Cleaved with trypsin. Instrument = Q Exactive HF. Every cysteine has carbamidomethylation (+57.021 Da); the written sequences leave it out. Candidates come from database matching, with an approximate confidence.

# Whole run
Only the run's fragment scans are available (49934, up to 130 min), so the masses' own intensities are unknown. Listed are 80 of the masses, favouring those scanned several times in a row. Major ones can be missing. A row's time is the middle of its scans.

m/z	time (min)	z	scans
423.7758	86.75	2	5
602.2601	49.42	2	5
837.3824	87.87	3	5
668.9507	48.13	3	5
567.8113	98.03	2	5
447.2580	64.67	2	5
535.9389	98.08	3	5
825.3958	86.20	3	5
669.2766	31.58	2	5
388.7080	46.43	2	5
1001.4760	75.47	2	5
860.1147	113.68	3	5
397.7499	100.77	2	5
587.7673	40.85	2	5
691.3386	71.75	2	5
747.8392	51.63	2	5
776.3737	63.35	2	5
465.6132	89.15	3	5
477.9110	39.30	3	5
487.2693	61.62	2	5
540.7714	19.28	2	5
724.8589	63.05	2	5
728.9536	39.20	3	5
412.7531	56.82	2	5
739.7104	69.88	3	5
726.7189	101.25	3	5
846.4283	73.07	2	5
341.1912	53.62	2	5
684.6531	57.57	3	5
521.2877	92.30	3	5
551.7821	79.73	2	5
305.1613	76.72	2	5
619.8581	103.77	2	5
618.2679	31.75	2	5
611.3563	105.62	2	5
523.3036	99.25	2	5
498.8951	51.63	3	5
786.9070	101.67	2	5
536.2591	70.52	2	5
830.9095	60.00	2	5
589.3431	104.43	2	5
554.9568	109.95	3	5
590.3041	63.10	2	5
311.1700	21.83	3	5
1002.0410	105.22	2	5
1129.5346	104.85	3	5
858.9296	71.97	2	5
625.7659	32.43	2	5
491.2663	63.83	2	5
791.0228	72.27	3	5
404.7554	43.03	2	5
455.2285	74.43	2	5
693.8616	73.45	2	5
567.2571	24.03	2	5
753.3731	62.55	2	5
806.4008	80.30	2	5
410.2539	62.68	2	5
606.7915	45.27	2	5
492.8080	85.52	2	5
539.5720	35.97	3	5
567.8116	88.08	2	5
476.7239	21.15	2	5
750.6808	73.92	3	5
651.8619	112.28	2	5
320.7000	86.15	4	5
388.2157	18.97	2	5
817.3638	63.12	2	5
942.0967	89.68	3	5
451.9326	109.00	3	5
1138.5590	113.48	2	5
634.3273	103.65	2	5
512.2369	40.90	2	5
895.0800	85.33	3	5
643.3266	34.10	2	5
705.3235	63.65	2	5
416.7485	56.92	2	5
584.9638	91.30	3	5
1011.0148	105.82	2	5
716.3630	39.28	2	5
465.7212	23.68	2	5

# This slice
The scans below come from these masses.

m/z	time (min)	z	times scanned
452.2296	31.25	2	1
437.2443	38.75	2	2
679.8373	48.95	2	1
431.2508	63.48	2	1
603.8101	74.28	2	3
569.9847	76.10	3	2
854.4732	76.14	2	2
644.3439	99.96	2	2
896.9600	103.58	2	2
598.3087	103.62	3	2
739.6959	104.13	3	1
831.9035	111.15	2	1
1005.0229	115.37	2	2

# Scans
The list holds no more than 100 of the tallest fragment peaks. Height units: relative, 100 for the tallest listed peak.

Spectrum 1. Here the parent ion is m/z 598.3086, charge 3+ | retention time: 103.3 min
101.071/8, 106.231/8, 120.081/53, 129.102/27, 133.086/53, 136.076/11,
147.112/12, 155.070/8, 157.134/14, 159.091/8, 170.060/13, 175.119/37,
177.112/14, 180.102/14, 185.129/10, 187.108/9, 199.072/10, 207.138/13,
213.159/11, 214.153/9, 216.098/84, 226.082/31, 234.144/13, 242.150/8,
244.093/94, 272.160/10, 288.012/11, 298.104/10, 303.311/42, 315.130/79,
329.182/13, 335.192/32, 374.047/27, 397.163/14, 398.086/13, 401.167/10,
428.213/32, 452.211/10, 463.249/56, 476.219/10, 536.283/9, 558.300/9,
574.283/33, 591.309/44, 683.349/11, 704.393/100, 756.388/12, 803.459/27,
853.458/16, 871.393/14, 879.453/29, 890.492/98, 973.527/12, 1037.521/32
Fragment annotation:
mz,ion
101.07,Q immonium
129.10,y1-H2O
147.11,y1
157.13,int AI-CO
185.13,int AI
187.11,int SV
213.16,int VI
214.15,int QL-CO
216.10,a2
226.08,b2-H2O
234.14,y2
242.15,int QL
244.09,b2
272.16,int AIS
298.10,b3-NH3
315.13,b3
329.18,int ISQ
335.19,y3
428.21,b4
463.25,y5
476.22,int SQLM[+15.9949]
574.28,y6-NH3
591.31,y6
683.35,y13^2+
704.39,y7
756.39,b7
803.46,y8
890.49,y9
973.53,y10-CH4SO
1037.52,y10
Sequences that fit:
1. NEAISQLM[+15.9949]SVIQGATSK (confident, 99%)

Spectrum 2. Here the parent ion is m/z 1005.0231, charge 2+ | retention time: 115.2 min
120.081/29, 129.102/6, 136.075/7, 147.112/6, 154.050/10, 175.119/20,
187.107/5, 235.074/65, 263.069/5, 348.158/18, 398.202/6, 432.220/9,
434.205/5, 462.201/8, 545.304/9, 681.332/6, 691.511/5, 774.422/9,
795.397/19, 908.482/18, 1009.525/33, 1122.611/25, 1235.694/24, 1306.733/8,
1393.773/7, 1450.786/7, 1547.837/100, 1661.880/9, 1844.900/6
Fragment annotation:
mz,ion
136.08,Y immonium
175.12,y1
235.07,b2
348.16,b3
398.20,b4-CH4SO
432.22,y4
434.21,a4
462.20,b4
545.30,y5
774.42,y15^2+
795.40,y7
908.48,y8
1009.53,y9
1122.61,y10
1235.69,y11
1306.73,y12
1393.77,y13
1450.79,y14
1547.84,y15
1661.88,y16
Sequences that fit:
1. SM[+15.9949]LNPGSALLTLSYLGAER (confident, 99%)

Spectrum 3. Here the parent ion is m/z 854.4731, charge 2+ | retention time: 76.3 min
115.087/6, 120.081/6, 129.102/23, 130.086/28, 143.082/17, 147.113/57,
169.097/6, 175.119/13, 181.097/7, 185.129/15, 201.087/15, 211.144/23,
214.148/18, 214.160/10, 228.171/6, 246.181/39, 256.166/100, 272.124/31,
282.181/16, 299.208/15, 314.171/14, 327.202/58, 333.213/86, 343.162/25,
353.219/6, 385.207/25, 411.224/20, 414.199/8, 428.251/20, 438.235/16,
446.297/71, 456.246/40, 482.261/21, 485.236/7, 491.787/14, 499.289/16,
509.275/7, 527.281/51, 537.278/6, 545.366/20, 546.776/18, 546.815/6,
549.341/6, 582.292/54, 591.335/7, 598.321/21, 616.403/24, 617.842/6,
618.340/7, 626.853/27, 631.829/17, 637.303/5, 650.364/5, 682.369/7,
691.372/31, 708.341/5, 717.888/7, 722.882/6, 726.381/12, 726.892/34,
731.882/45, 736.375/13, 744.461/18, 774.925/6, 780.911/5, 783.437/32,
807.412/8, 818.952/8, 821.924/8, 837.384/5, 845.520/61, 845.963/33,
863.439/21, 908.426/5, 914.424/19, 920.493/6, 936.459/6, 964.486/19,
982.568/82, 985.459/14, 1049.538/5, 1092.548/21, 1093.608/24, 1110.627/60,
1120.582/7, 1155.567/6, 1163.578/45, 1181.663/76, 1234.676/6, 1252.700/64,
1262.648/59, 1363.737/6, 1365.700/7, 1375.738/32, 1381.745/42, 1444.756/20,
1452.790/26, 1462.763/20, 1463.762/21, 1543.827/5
Fragment annotation:
mz,ion
115.09,a2
129.10,y1-H2O
130.09,y1-NH3
143.08,b2
147.11,y1
185.13,int AL
201.09,int AE
228.17,a3
246.18,y2
256.17,b3
272.12,int AEA
299.21,a4
314.17,int LAE
327.20,b4
333.21,y3
343.16,int AEAA
385.21,int ALAE
428.25,a5
438.24,b5-H2O
446.30,y4
456.25,b5
491.79,y9^2+
499.29,a6
509.28,b6-H2O
527.28,b6
545.37,y5
546.78,b11^2+
546.82,y10-H2O^2+
582.29,b12^2+
591.34,y11^2+
598.32,b7
616.40,y6
618.34,y12-NH3^2+
626.85,y12^2+
631.83,b13^2+
682.37,y13-H2O^2+
691.37,y13^2+
717.89,y14-H2O^2+
722.88,b15-H2O^2+
726.38,b8
726.89,y14^2+
731.88,b15^2+
744.46,y7
774.93,y15-NH3^2+
783.44,y15^2+
818.95,y16^2+
845.96,p-NH3^2+
863.44,b9
964.49,b10
982.57,y9
1092.55,b11
1093.61,y10-NH3
1110.63,y10
1163.58,b12
1181.66,y11
1252.70,y12
1262.65,b13
1363.74,y13-H2O
1375.74,b14
1381.75,y13
1444.76,b15-H2O
1452.79,y14
1462.76,b15
1463.76,b15 13C
1543.83,b16-H2O
Sequences that fit:
1. AALAEAAQHTQAVLSVK (confident, 99%)

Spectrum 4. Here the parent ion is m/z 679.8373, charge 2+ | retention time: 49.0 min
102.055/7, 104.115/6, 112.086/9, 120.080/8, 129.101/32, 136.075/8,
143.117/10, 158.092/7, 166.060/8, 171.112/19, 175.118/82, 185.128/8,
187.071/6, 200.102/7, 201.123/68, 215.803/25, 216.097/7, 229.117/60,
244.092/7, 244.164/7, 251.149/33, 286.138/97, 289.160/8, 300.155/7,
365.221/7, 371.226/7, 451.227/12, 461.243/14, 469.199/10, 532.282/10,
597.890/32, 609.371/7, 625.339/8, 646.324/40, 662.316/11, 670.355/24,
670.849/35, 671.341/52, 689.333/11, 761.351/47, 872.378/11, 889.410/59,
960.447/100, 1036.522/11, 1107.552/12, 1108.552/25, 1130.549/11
Fragment annotation:
mz,ion
112.09,R-NH3 immonium
143.12,int LG-CO
158.09,y1-NH3
171.11,int LG
175.12,y1
185.13,int LA
200.10,int AQ
201.12,a2
216.10,int QD-CO
229.12,b2
244.09,int QD
286.14,b3
289.16,y2
461.24,y4
532.28,y5
646.32,y6
761.35,y7
872.38,y8-NH3
889.41,y8
960.45,y9
1130.55,y11
Sequences that fit:
1. DLGLAQDNATANR (confident, 99%)

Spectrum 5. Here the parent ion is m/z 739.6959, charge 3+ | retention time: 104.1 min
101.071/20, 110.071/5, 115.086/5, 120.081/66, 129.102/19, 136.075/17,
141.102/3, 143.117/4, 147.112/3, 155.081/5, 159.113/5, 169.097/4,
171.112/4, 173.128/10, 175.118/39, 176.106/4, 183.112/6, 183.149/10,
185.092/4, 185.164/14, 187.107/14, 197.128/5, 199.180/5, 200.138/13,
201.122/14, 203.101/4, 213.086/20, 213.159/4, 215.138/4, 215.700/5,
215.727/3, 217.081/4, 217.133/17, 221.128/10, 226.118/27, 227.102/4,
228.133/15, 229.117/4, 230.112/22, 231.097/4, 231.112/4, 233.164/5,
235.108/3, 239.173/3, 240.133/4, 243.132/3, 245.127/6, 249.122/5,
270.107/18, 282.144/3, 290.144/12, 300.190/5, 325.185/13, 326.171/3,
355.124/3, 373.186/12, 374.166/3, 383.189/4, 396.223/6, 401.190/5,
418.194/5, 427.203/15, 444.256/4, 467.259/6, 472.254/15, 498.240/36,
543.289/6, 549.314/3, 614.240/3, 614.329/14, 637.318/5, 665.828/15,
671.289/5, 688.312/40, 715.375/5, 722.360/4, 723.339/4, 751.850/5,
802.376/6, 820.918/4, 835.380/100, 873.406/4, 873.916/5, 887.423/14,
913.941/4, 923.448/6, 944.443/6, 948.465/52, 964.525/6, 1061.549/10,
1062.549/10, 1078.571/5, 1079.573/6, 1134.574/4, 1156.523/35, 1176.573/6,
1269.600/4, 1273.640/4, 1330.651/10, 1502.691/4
Fragment annotation:
mz,ion
101.07,Q immonium
110.07,H immonium
120.08,F immonium
143.12,int VA-CO
155.08,int GP
171.11,int VA
175.12,y1
185.09,int PD-CO
200.14,int QV-CO
201.12,int DI-CO
213.09,int PD
217.13,a2
226.12,int PQ
228.13,int QV
229.12,int DI
230.11,int ATG
245.13,b2
270.11,int DGP
290.14,y2
325.19,int PQV
326.17,int PDI
373.19,b3
383.19,int GPDI
396.22,int PQVA
418.19,y6^2+
427.20,y3
444.26,a4
467.26,int PQVAA
472.25,b4
498.24,y4
543.29,b5
614.33,b6
637.32,y10^2+
665.83,y11^2+
671.29,y5-NH3
688.31,y5
715.38,b7
723.34,y12^2+
751.85,y13^2+
802.38,y14^2+
835.38,y6
873.41,y16^2+
887.42,b9
913.94,y17-H2O^2+
944.44,b10
948.47,y7
1061.55,y8
1062.55,y8 13C
1156.52,b12
1176.57,y9
1269.60,b13
1330.65,y11
1502.69,y13
Sequences that fit:
1. FPQVAATGDGPDIIFW[+3.9949]AHDR (fairly confident, 90%)

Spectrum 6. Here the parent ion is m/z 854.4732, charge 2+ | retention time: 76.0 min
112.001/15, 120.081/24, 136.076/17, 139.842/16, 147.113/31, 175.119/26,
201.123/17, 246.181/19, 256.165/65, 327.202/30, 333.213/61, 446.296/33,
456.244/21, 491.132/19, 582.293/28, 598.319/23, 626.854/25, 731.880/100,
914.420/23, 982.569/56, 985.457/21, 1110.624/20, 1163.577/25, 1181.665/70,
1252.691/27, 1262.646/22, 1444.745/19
Same precursor as scan 3 and at about the same time. Recurring here: scan 3's y2, y3, y4, y9, y10, y11, y12 and y12^2+.
Fragment annotation:
mz,ion
147.11,y1
201.12,int LS
246.18,y2
256.17,b3
327.20,b4
333.21,y3
446.30,y4
456.24,b5
582.29,b12^2+
598.32,b7
626.85,y12^2+
731.88,b15^2+
982.57,y9
1110.62,y10
1163.58,b12
1181.67,y11
1252.69,y12
1262.65,b13
1444.75,b15-H2O
Sequences that fit:
1. AALAEAAQHTQAVLSVK (confident, 99%)

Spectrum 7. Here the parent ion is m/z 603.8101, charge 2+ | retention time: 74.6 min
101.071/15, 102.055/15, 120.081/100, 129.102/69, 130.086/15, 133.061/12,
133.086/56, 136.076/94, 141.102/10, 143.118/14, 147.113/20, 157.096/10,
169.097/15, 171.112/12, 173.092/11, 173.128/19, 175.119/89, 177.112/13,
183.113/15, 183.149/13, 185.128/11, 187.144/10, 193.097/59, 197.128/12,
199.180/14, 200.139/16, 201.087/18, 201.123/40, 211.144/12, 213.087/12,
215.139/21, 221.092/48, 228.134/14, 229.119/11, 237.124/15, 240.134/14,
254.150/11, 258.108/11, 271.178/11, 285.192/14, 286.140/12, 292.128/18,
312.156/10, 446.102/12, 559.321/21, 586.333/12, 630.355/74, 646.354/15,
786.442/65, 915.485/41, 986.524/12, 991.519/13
Fragment annotation:
mz,ion
102.06,E immonium
129.10,int GV-CO
136.08,Y immonium
143.12,int VA-CO
157.10,int GV
171.11,int VA
173.09,int AE-CO
175.12,y1
185.13,int LA
193.10,a2
201.09,int AE
221.09,b2
228.13,int GVA
258.11,int AEG
286.14,int EGV
292.13,b3
559.32,y5
630.36,y6
786.44,y8
915.49,y9
986.52,y10
Sequences that fit:
1. GYAEGVAAELAR (confident, 99%)

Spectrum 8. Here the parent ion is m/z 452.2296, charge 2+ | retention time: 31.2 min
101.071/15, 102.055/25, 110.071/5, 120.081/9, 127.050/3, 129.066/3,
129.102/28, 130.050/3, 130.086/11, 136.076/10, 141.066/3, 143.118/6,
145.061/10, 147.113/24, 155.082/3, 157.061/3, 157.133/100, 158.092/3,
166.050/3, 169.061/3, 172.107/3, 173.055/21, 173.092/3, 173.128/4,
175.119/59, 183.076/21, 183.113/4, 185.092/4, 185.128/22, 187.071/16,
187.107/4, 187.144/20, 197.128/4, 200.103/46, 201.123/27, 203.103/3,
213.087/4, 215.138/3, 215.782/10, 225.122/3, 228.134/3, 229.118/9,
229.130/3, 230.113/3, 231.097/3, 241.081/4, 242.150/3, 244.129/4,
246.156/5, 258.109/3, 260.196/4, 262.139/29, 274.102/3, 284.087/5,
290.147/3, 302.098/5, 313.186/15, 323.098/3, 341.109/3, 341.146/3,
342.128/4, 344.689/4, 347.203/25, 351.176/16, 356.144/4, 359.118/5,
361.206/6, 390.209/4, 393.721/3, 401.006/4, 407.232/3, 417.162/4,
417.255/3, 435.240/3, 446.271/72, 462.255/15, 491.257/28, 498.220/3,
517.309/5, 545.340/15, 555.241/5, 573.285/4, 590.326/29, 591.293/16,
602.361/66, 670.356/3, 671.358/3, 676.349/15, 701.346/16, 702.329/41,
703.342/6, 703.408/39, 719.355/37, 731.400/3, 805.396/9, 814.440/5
Fragment annotation:
mz,ion
102.06,E immonium
145.06,a2
158.09,y1-NH3
173.06,b2
175.12,y1
229.13,y2-NH3
246.16,y2
274.10,a3
284.09,b3-H2O
302.10,b3
341.11,b4-H2O
347.20,y3
359.12,b4
446.27,y4
545.34,y5
602.36,y6
731.40,y7
Sequences that fit:
1. DGEGVVTAR (confident, 99%)

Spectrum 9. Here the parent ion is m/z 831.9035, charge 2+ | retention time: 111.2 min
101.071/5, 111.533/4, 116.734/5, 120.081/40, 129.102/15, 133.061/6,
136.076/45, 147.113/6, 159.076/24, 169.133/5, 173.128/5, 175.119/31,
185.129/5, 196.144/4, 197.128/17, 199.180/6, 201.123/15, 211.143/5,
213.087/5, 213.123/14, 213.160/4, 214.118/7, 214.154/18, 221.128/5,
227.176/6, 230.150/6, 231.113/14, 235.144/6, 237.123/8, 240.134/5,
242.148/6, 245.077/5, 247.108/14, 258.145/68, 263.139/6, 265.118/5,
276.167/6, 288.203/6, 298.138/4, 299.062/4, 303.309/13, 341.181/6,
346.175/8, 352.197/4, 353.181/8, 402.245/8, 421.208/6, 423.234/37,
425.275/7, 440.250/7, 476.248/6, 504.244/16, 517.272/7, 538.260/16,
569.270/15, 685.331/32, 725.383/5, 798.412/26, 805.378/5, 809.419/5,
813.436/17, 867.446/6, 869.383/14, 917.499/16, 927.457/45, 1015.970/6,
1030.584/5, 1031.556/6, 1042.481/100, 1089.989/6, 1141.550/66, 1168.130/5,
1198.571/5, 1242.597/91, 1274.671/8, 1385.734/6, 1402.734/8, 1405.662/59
Fragment annotation:
mz,ion
120.08,F immonium
136.08,Y immonium
159.08,b2
173.13,int TV-CO
175.12,y1
201.12,int TV
230.15,a3
235.14,int VY-CO
237.12,int YT-CO
240.13,b3-H2O
245.08,int DE
247.11,int YT-H2O
258.15,b3
263.14,int VY
265.12,int YT
276.17,y2
421.21,b4
423.23,y3
504.24,b5-H2O
538.26,y4
685.33,y5
798.41,y6
927.46,y7
1042.48,y8
1141.55,y9
1242.60,y10
1405.66,y11
Sequences that fit:
1. TGVYTVDEIFDFTR (confident, 99%)

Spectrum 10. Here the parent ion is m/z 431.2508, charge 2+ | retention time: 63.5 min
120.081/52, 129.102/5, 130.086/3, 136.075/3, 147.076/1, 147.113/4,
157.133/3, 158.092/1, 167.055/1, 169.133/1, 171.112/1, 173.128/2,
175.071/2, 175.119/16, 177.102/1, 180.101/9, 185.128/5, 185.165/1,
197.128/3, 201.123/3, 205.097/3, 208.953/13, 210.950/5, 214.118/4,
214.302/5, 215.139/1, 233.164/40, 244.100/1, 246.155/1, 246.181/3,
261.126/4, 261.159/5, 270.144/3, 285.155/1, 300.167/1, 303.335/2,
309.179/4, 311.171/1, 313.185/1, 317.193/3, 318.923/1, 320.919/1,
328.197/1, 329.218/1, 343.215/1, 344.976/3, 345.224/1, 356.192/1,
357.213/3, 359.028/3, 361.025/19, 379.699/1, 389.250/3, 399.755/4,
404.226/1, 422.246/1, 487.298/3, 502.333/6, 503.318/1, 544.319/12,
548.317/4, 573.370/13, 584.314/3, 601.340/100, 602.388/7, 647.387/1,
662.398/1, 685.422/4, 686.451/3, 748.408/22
Fragment annotation:
mz,ion
120.08,F immonium
157.13,int LA-CO
158.09,y1-NH3
171.11,int GL
175.12,y1
177.10,int FG-CO
185.13,int LA
205.10,int FG
233.16,a2
246.16,y2
261.16,b2
285.16,int GGGL
300.17,b3-H2O
313.19,int GLAA
317.19,y3
422.25,p-H2O^2+
487.30,y5
544.32,y6
584.31,y7-NH3
601.34,y7
748.41,y8
Sequences that fit:
1. LFGGGLAAR (confident, 99%)

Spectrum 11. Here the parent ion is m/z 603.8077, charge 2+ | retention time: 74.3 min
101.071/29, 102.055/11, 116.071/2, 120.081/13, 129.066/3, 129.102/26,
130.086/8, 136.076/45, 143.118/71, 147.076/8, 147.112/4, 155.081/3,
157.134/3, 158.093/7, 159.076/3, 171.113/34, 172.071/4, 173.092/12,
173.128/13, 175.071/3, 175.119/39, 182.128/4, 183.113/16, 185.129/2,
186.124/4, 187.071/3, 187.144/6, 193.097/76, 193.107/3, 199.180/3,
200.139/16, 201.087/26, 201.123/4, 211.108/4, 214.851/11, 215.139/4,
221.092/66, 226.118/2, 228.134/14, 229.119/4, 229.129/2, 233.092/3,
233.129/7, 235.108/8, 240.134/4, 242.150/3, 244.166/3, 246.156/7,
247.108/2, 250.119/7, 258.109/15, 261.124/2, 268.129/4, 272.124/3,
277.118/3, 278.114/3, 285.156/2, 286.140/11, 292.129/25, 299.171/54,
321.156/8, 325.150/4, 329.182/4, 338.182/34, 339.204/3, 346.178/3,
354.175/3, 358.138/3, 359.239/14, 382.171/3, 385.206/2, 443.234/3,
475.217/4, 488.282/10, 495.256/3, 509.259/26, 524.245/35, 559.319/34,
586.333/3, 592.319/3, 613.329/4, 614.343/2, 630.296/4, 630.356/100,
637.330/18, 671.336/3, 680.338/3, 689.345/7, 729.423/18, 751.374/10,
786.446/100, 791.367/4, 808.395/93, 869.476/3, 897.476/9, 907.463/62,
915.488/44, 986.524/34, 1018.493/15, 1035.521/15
The same precursor as scan 7 and at about the same time. Recurring here: that scan's b2, b3, y1, y5, y6, y8, y9 and y10.
Fragment annotation:
mz,ion
102.06,E immonium
136.08,Y immonium
143.12,int VA-CO
157.13,int LA-CO
158.09,y1-NH3
159.08,int EG-CO
171.11,int VA
173.09,int AE-CO
175.12,y1
185.13,int LA
187.07,int EG
193.10,a2
201.09,int AE
221.09,b2
228.13,int GVA
229.13,y2-NH3
235.11,int YA
242.15,int VAA
246.16,y2
258.11,int AEG
268.13,int EGV-H2O
272.12,int AAE
286.14,int EGV
292.13,b3
299.17,int GVAA
359.24,y3
385.21,int AAEL
488.28,y4
559.32,y5
613.33,y6-NH3
630.36,y6
729.42,y7
786.45,y8
897.48,y9-H2O
915.49,y9
986.52,y10
Sequences that fit:
1. GYAEGVAAELAR (confident, 99%)

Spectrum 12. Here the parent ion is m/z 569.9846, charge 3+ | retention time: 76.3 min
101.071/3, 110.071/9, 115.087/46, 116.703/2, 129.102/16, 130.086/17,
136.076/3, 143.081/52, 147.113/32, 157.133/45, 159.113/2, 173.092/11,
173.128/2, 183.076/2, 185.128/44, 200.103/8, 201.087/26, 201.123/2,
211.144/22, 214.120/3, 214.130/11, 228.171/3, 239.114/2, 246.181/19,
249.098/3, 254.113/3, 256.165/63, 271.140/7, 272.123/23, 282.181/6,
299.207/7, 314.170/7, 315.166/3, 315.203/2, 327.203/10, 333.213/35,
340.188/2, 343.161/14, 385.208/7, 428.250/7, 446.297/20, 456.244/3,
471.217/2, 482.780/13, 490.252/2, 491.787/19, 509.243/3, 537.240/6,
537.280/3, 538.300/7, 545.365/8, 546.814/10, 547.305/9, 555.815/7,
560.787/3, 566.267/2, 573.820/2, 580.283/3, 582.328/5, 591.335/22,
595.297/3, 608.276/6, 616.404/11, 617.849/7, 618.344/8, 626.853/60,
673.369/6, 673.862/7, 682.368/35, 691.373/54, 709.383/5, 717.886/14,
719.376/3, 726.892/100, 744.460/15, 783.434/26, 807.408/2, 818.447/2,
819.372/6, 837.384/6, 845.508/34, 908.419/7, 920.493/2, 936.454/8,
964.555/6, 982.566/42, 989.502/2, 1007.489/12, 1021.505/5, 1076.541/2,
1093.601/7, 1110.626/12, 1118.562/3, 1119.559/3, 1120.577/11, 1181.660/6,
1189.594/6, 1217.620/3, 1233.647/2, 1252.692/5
Same neutral mass as scan 6, in a different charge state and at about the same time. Recurring here: scan 6's y2, y3, y4, y9, y10, y11, y12 and y12^2+.
Fragment annotation:
mz,ion
101.07,Q immonium
110.07,H immonium
115.09,a2
129.10,y1-H2O
130.09,y1-NH3
143.08,b2
147.11,y1
157.13,int AL-CO
173.09,int AE-CO
173.13,int LS-CO
183.08,int AE-H2O
185.13,int AL
200.10,int AQ
201.09,int AE
201.12,int LS
228.17,a3
239.11,int HT
246.18,y2
254.11,int AEA-H2O
256.17,b3
271.14,int AAQ
272.12,int AEA
299.21,a4
314.17,int LAE
315.20,y3-H2O
327.20,b4
333.21,y3
343.16,int AEAA
385.21,int ALAE
428.25,a5
446.30,y4
456.24,b5
482.78,y9-H2O^2+
491.79,y9^2+
545.37,y5
546.81,y10-H2O^2+
547.31,y10-NH3^2+
555.82,y10^2+
582.33,y11-H2O^2+
591.34,y11^2+
616.40,y6
617.85,y12-H2O^2+
618.34,y12-NH3^2+
626.85,y12^2+
682.37,y13-H2O^2+
691.37,y13^2+
717.89,y14-H2O^2+
726.89,y14^2+
744.46,y7
783.43,y15^2+
845.51,y8
964.56,y9-H2O
982.57,y9
1093.60,y10-NH3
1110.63,y10
1181.66,y11
1252.69,y12
Sequences that fit:
1. AALAEAAQHTQAVLSVK (confident, 99%)

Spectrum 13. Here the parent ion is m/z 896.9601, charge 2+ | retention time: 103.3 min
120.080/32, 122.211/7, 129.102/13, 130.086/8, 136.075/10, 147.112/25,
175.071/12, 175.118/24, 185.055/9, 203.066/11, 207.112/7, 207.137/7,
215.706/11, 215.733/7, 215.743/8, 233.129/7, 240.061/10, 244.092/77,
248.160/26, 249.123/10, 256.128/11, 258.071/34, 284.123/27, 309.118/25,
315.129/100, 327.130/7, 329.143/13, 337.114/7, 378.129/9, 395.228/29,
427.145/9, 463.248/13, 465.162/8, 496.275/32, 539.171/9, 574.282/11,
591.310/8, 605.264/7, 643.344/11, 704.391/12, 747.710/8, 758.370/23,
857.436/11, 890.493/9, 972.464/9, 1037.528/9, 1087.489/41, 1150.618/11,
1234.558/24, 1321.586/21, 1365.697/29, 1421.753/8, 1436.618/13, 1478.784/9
Same neutral mass as scan 1, at another charge and at about the same time. Shared peaks include scan 1's b2, b3, y1, y5, y6, y7, y9 and y10.
Fragment annotation:
mz,ion
129.10,y1-H2O
130.09,y1-NH3
147.11,y1
244.09,b2
315.13,b3
463.25,y5
574.28,y6-NH3
591.31,y6
704.39,y7
890.49,y9
1037.53,y10
1150.62,y11
1365.70,y13
1478.78,y14
Sequences that fit:
1. NEAISQLM[+15.9949]SVIQGATSK (confident, 99%)

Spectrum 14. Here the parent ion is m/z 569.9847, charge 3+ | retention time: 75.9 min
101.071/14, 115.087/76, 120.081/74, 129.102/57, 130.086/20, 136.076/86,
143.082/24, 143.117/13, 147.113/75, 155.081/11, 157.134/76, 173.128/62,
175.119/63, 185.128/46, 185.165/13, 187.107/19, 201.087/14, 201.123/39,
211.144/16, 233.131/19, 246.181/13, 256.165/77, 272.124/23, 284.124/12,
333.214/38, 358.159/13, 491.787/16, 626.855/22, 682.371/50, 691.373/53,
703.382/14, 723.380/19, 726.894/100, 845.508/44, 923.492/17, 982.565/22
Same precursor as scan 12 and at about the same time. Shared peaks include that scan's y2, y3, y8, y9, y9^2+, y12^2+, y13^2+ and y14^2+.
Fragment annotation:
mz,ion
101.07,Q immonium
115.09,a2
129.10,y1-H2O
130.09,y1-NH3
143.08,b2
147.11,y1
157.13,int AL-CO
173.13,int LS-CO
185.13,int AL
187.11,int SV
201.09,int AE
201.12,int LS
246.18,y2
256.17,b3
272.12,int AEA
333.21,y3
491.79,y9^2+
626.86,y12^2+
682.37,y13-H2O^2+
691.37,y13^2+
723.38,b15-NH3^2+
726.89,y14^2+
845.51,y8
982.57,y9
Sequences that fit:
1. AALAEAAQHTQAVLSVK (confident, 99%)

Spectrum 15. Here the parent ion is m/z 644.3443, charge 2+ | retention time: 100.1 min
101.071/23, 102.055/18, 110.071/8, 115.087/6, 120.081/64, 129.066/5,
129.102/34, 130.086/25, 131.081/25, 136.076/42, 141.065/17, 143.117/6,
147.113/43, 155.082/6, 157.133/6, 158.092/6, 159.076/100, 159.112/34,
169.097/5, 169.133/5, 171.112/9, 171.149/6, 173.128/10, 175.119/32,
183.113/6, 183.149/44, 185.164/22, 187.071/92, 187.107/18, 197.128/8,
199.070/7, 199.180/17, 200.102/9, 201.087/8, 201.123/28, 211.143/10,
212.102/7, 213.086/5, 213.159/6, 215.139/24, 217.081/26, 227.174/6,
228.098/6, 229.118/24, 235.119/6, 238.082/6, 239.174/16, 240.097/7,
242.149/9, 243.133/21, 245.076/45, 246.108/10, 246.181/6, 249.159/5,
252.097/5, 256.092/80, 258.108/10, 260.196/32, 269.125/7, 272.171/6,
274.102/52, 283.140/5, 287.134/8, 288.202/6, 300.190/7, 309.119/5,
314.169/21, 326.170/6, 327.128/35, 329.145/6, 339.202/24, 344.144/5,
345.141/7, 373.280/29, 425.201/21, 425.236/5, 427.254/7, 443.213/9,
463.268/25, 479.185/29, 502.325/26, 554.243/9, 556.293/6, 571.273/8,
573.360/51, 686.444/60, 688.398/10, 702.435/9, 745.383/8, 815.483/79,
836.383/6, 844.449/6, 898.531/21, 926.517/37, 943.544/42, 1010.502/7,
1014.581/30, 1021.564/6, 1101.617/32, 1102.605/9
Fragment annotation:
mz,ion
101.07,Q immonium
102.06,E immonium
129.10,y1-H2O
130.09,y1-NH3
147.11,y1
159.08,a2
187.07,b2
199.18,int IL-CO
200.10,int AQ
201.09,int AE
215.14,int EL-CO
227.17,int IL
240.10,int QE-H2O
243.13,int EL
246.11,a3
256.09,b3-H2O
258.11,int QE
260.20,y2
269.13,int SAQ-H2O
274.10,b3
287.13,int SAQ
314.17,int ELA
327.13,b4-H2O
329.15,int AQE
345.14,b4
373.28,y3
427.25,int LAEI
443.21,int ELAE
463.27,y8-H2O^2+
502.33,y4
573.36,y5
686.44,y6
815.48,y7
926.52,y8-NH3
943.54,y8
1014.58,y9
1101.62,y10
Sequences that fit:
1. DASAQELAEILK (confident, 99%)

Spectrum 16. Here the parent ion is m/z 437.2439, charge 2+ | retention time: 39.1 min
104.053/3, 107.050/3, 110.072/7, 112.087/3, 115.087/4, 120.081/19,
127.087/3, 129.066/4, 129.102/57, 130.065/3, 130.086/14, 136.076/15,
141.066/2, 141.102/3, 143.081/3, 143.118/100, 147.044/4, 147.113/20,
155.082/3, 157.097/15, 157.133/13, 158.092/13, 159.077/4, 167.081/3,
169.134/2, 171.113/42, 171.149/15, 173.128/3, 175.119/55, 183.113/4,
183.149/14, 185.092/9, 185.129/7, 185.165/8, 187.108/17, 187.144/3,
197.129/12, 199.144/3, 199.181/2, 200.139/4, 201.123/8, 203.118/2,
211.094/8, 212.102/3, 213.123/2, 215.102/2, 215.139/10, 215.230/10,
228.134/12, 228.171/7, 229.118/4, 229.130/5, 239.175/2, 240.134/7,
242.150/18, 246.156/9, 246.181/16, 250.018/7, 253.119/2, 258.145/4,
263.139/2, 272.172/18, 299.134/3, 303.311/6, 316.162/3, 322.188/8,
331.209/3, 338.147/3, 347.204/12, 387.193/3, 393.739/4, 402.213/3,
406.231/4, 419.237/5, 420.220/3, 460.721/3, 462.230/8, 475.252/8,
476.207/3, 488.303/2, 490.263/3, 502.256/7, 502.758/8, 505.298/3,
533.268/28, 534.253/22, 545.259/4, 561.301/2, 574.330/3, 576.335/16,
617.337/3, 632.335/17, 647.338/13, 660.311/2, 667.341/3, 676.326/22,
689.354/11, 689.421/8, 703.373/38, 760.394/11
Fragment annotation:
mz,ion
112.09,R-NH3 immonium
143.12,a2
158.09,y1-NH3
171.11,b2
175.12,y1
229.13,y2-NH3
242.15,b3
246.16,y2
347.20,y3
462.23,y4
533.27,y5
632.34,y6
703.37,y7
Sequences that fit:
1. GIAVADTAR (confident, 99%)
Probable co-eluting peptide: SPIAVTGTK (2+, m/z 437.26): y1 147.11, b2 185.09, y4 406.23, y5 505.30, y6 576.34, y7 689.42

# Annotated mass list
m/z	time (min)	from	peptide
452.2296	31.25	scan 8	DGEGVVTAR
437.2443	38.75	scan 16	GIAVADTAR
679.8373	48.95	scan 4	DLGLAQDNATANR
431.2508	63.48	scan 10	LFGGGLAAR
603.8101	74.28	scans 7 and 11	GYAEGVAAELAR
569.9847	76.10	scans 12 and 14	AALAEAAQHTQAVLSVK
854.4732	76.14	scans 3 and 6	AALAEAAQHTQAVLSVK
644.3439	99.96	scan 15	DASAQELAEILK
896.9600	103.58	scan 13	NEAISQLM[+15.9949]SVIQGATSK
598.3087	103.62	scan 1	NEAISQLM[+15.9949]SVIQGATSK
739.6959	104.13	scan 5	FPQVAATGDGPDIIFW[+3.9949]AHDR
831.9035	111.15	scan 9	TGVYTVDEIFDFTR
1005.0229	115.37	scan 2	SM[+15.9949]LNPGSALLTLSYLGAER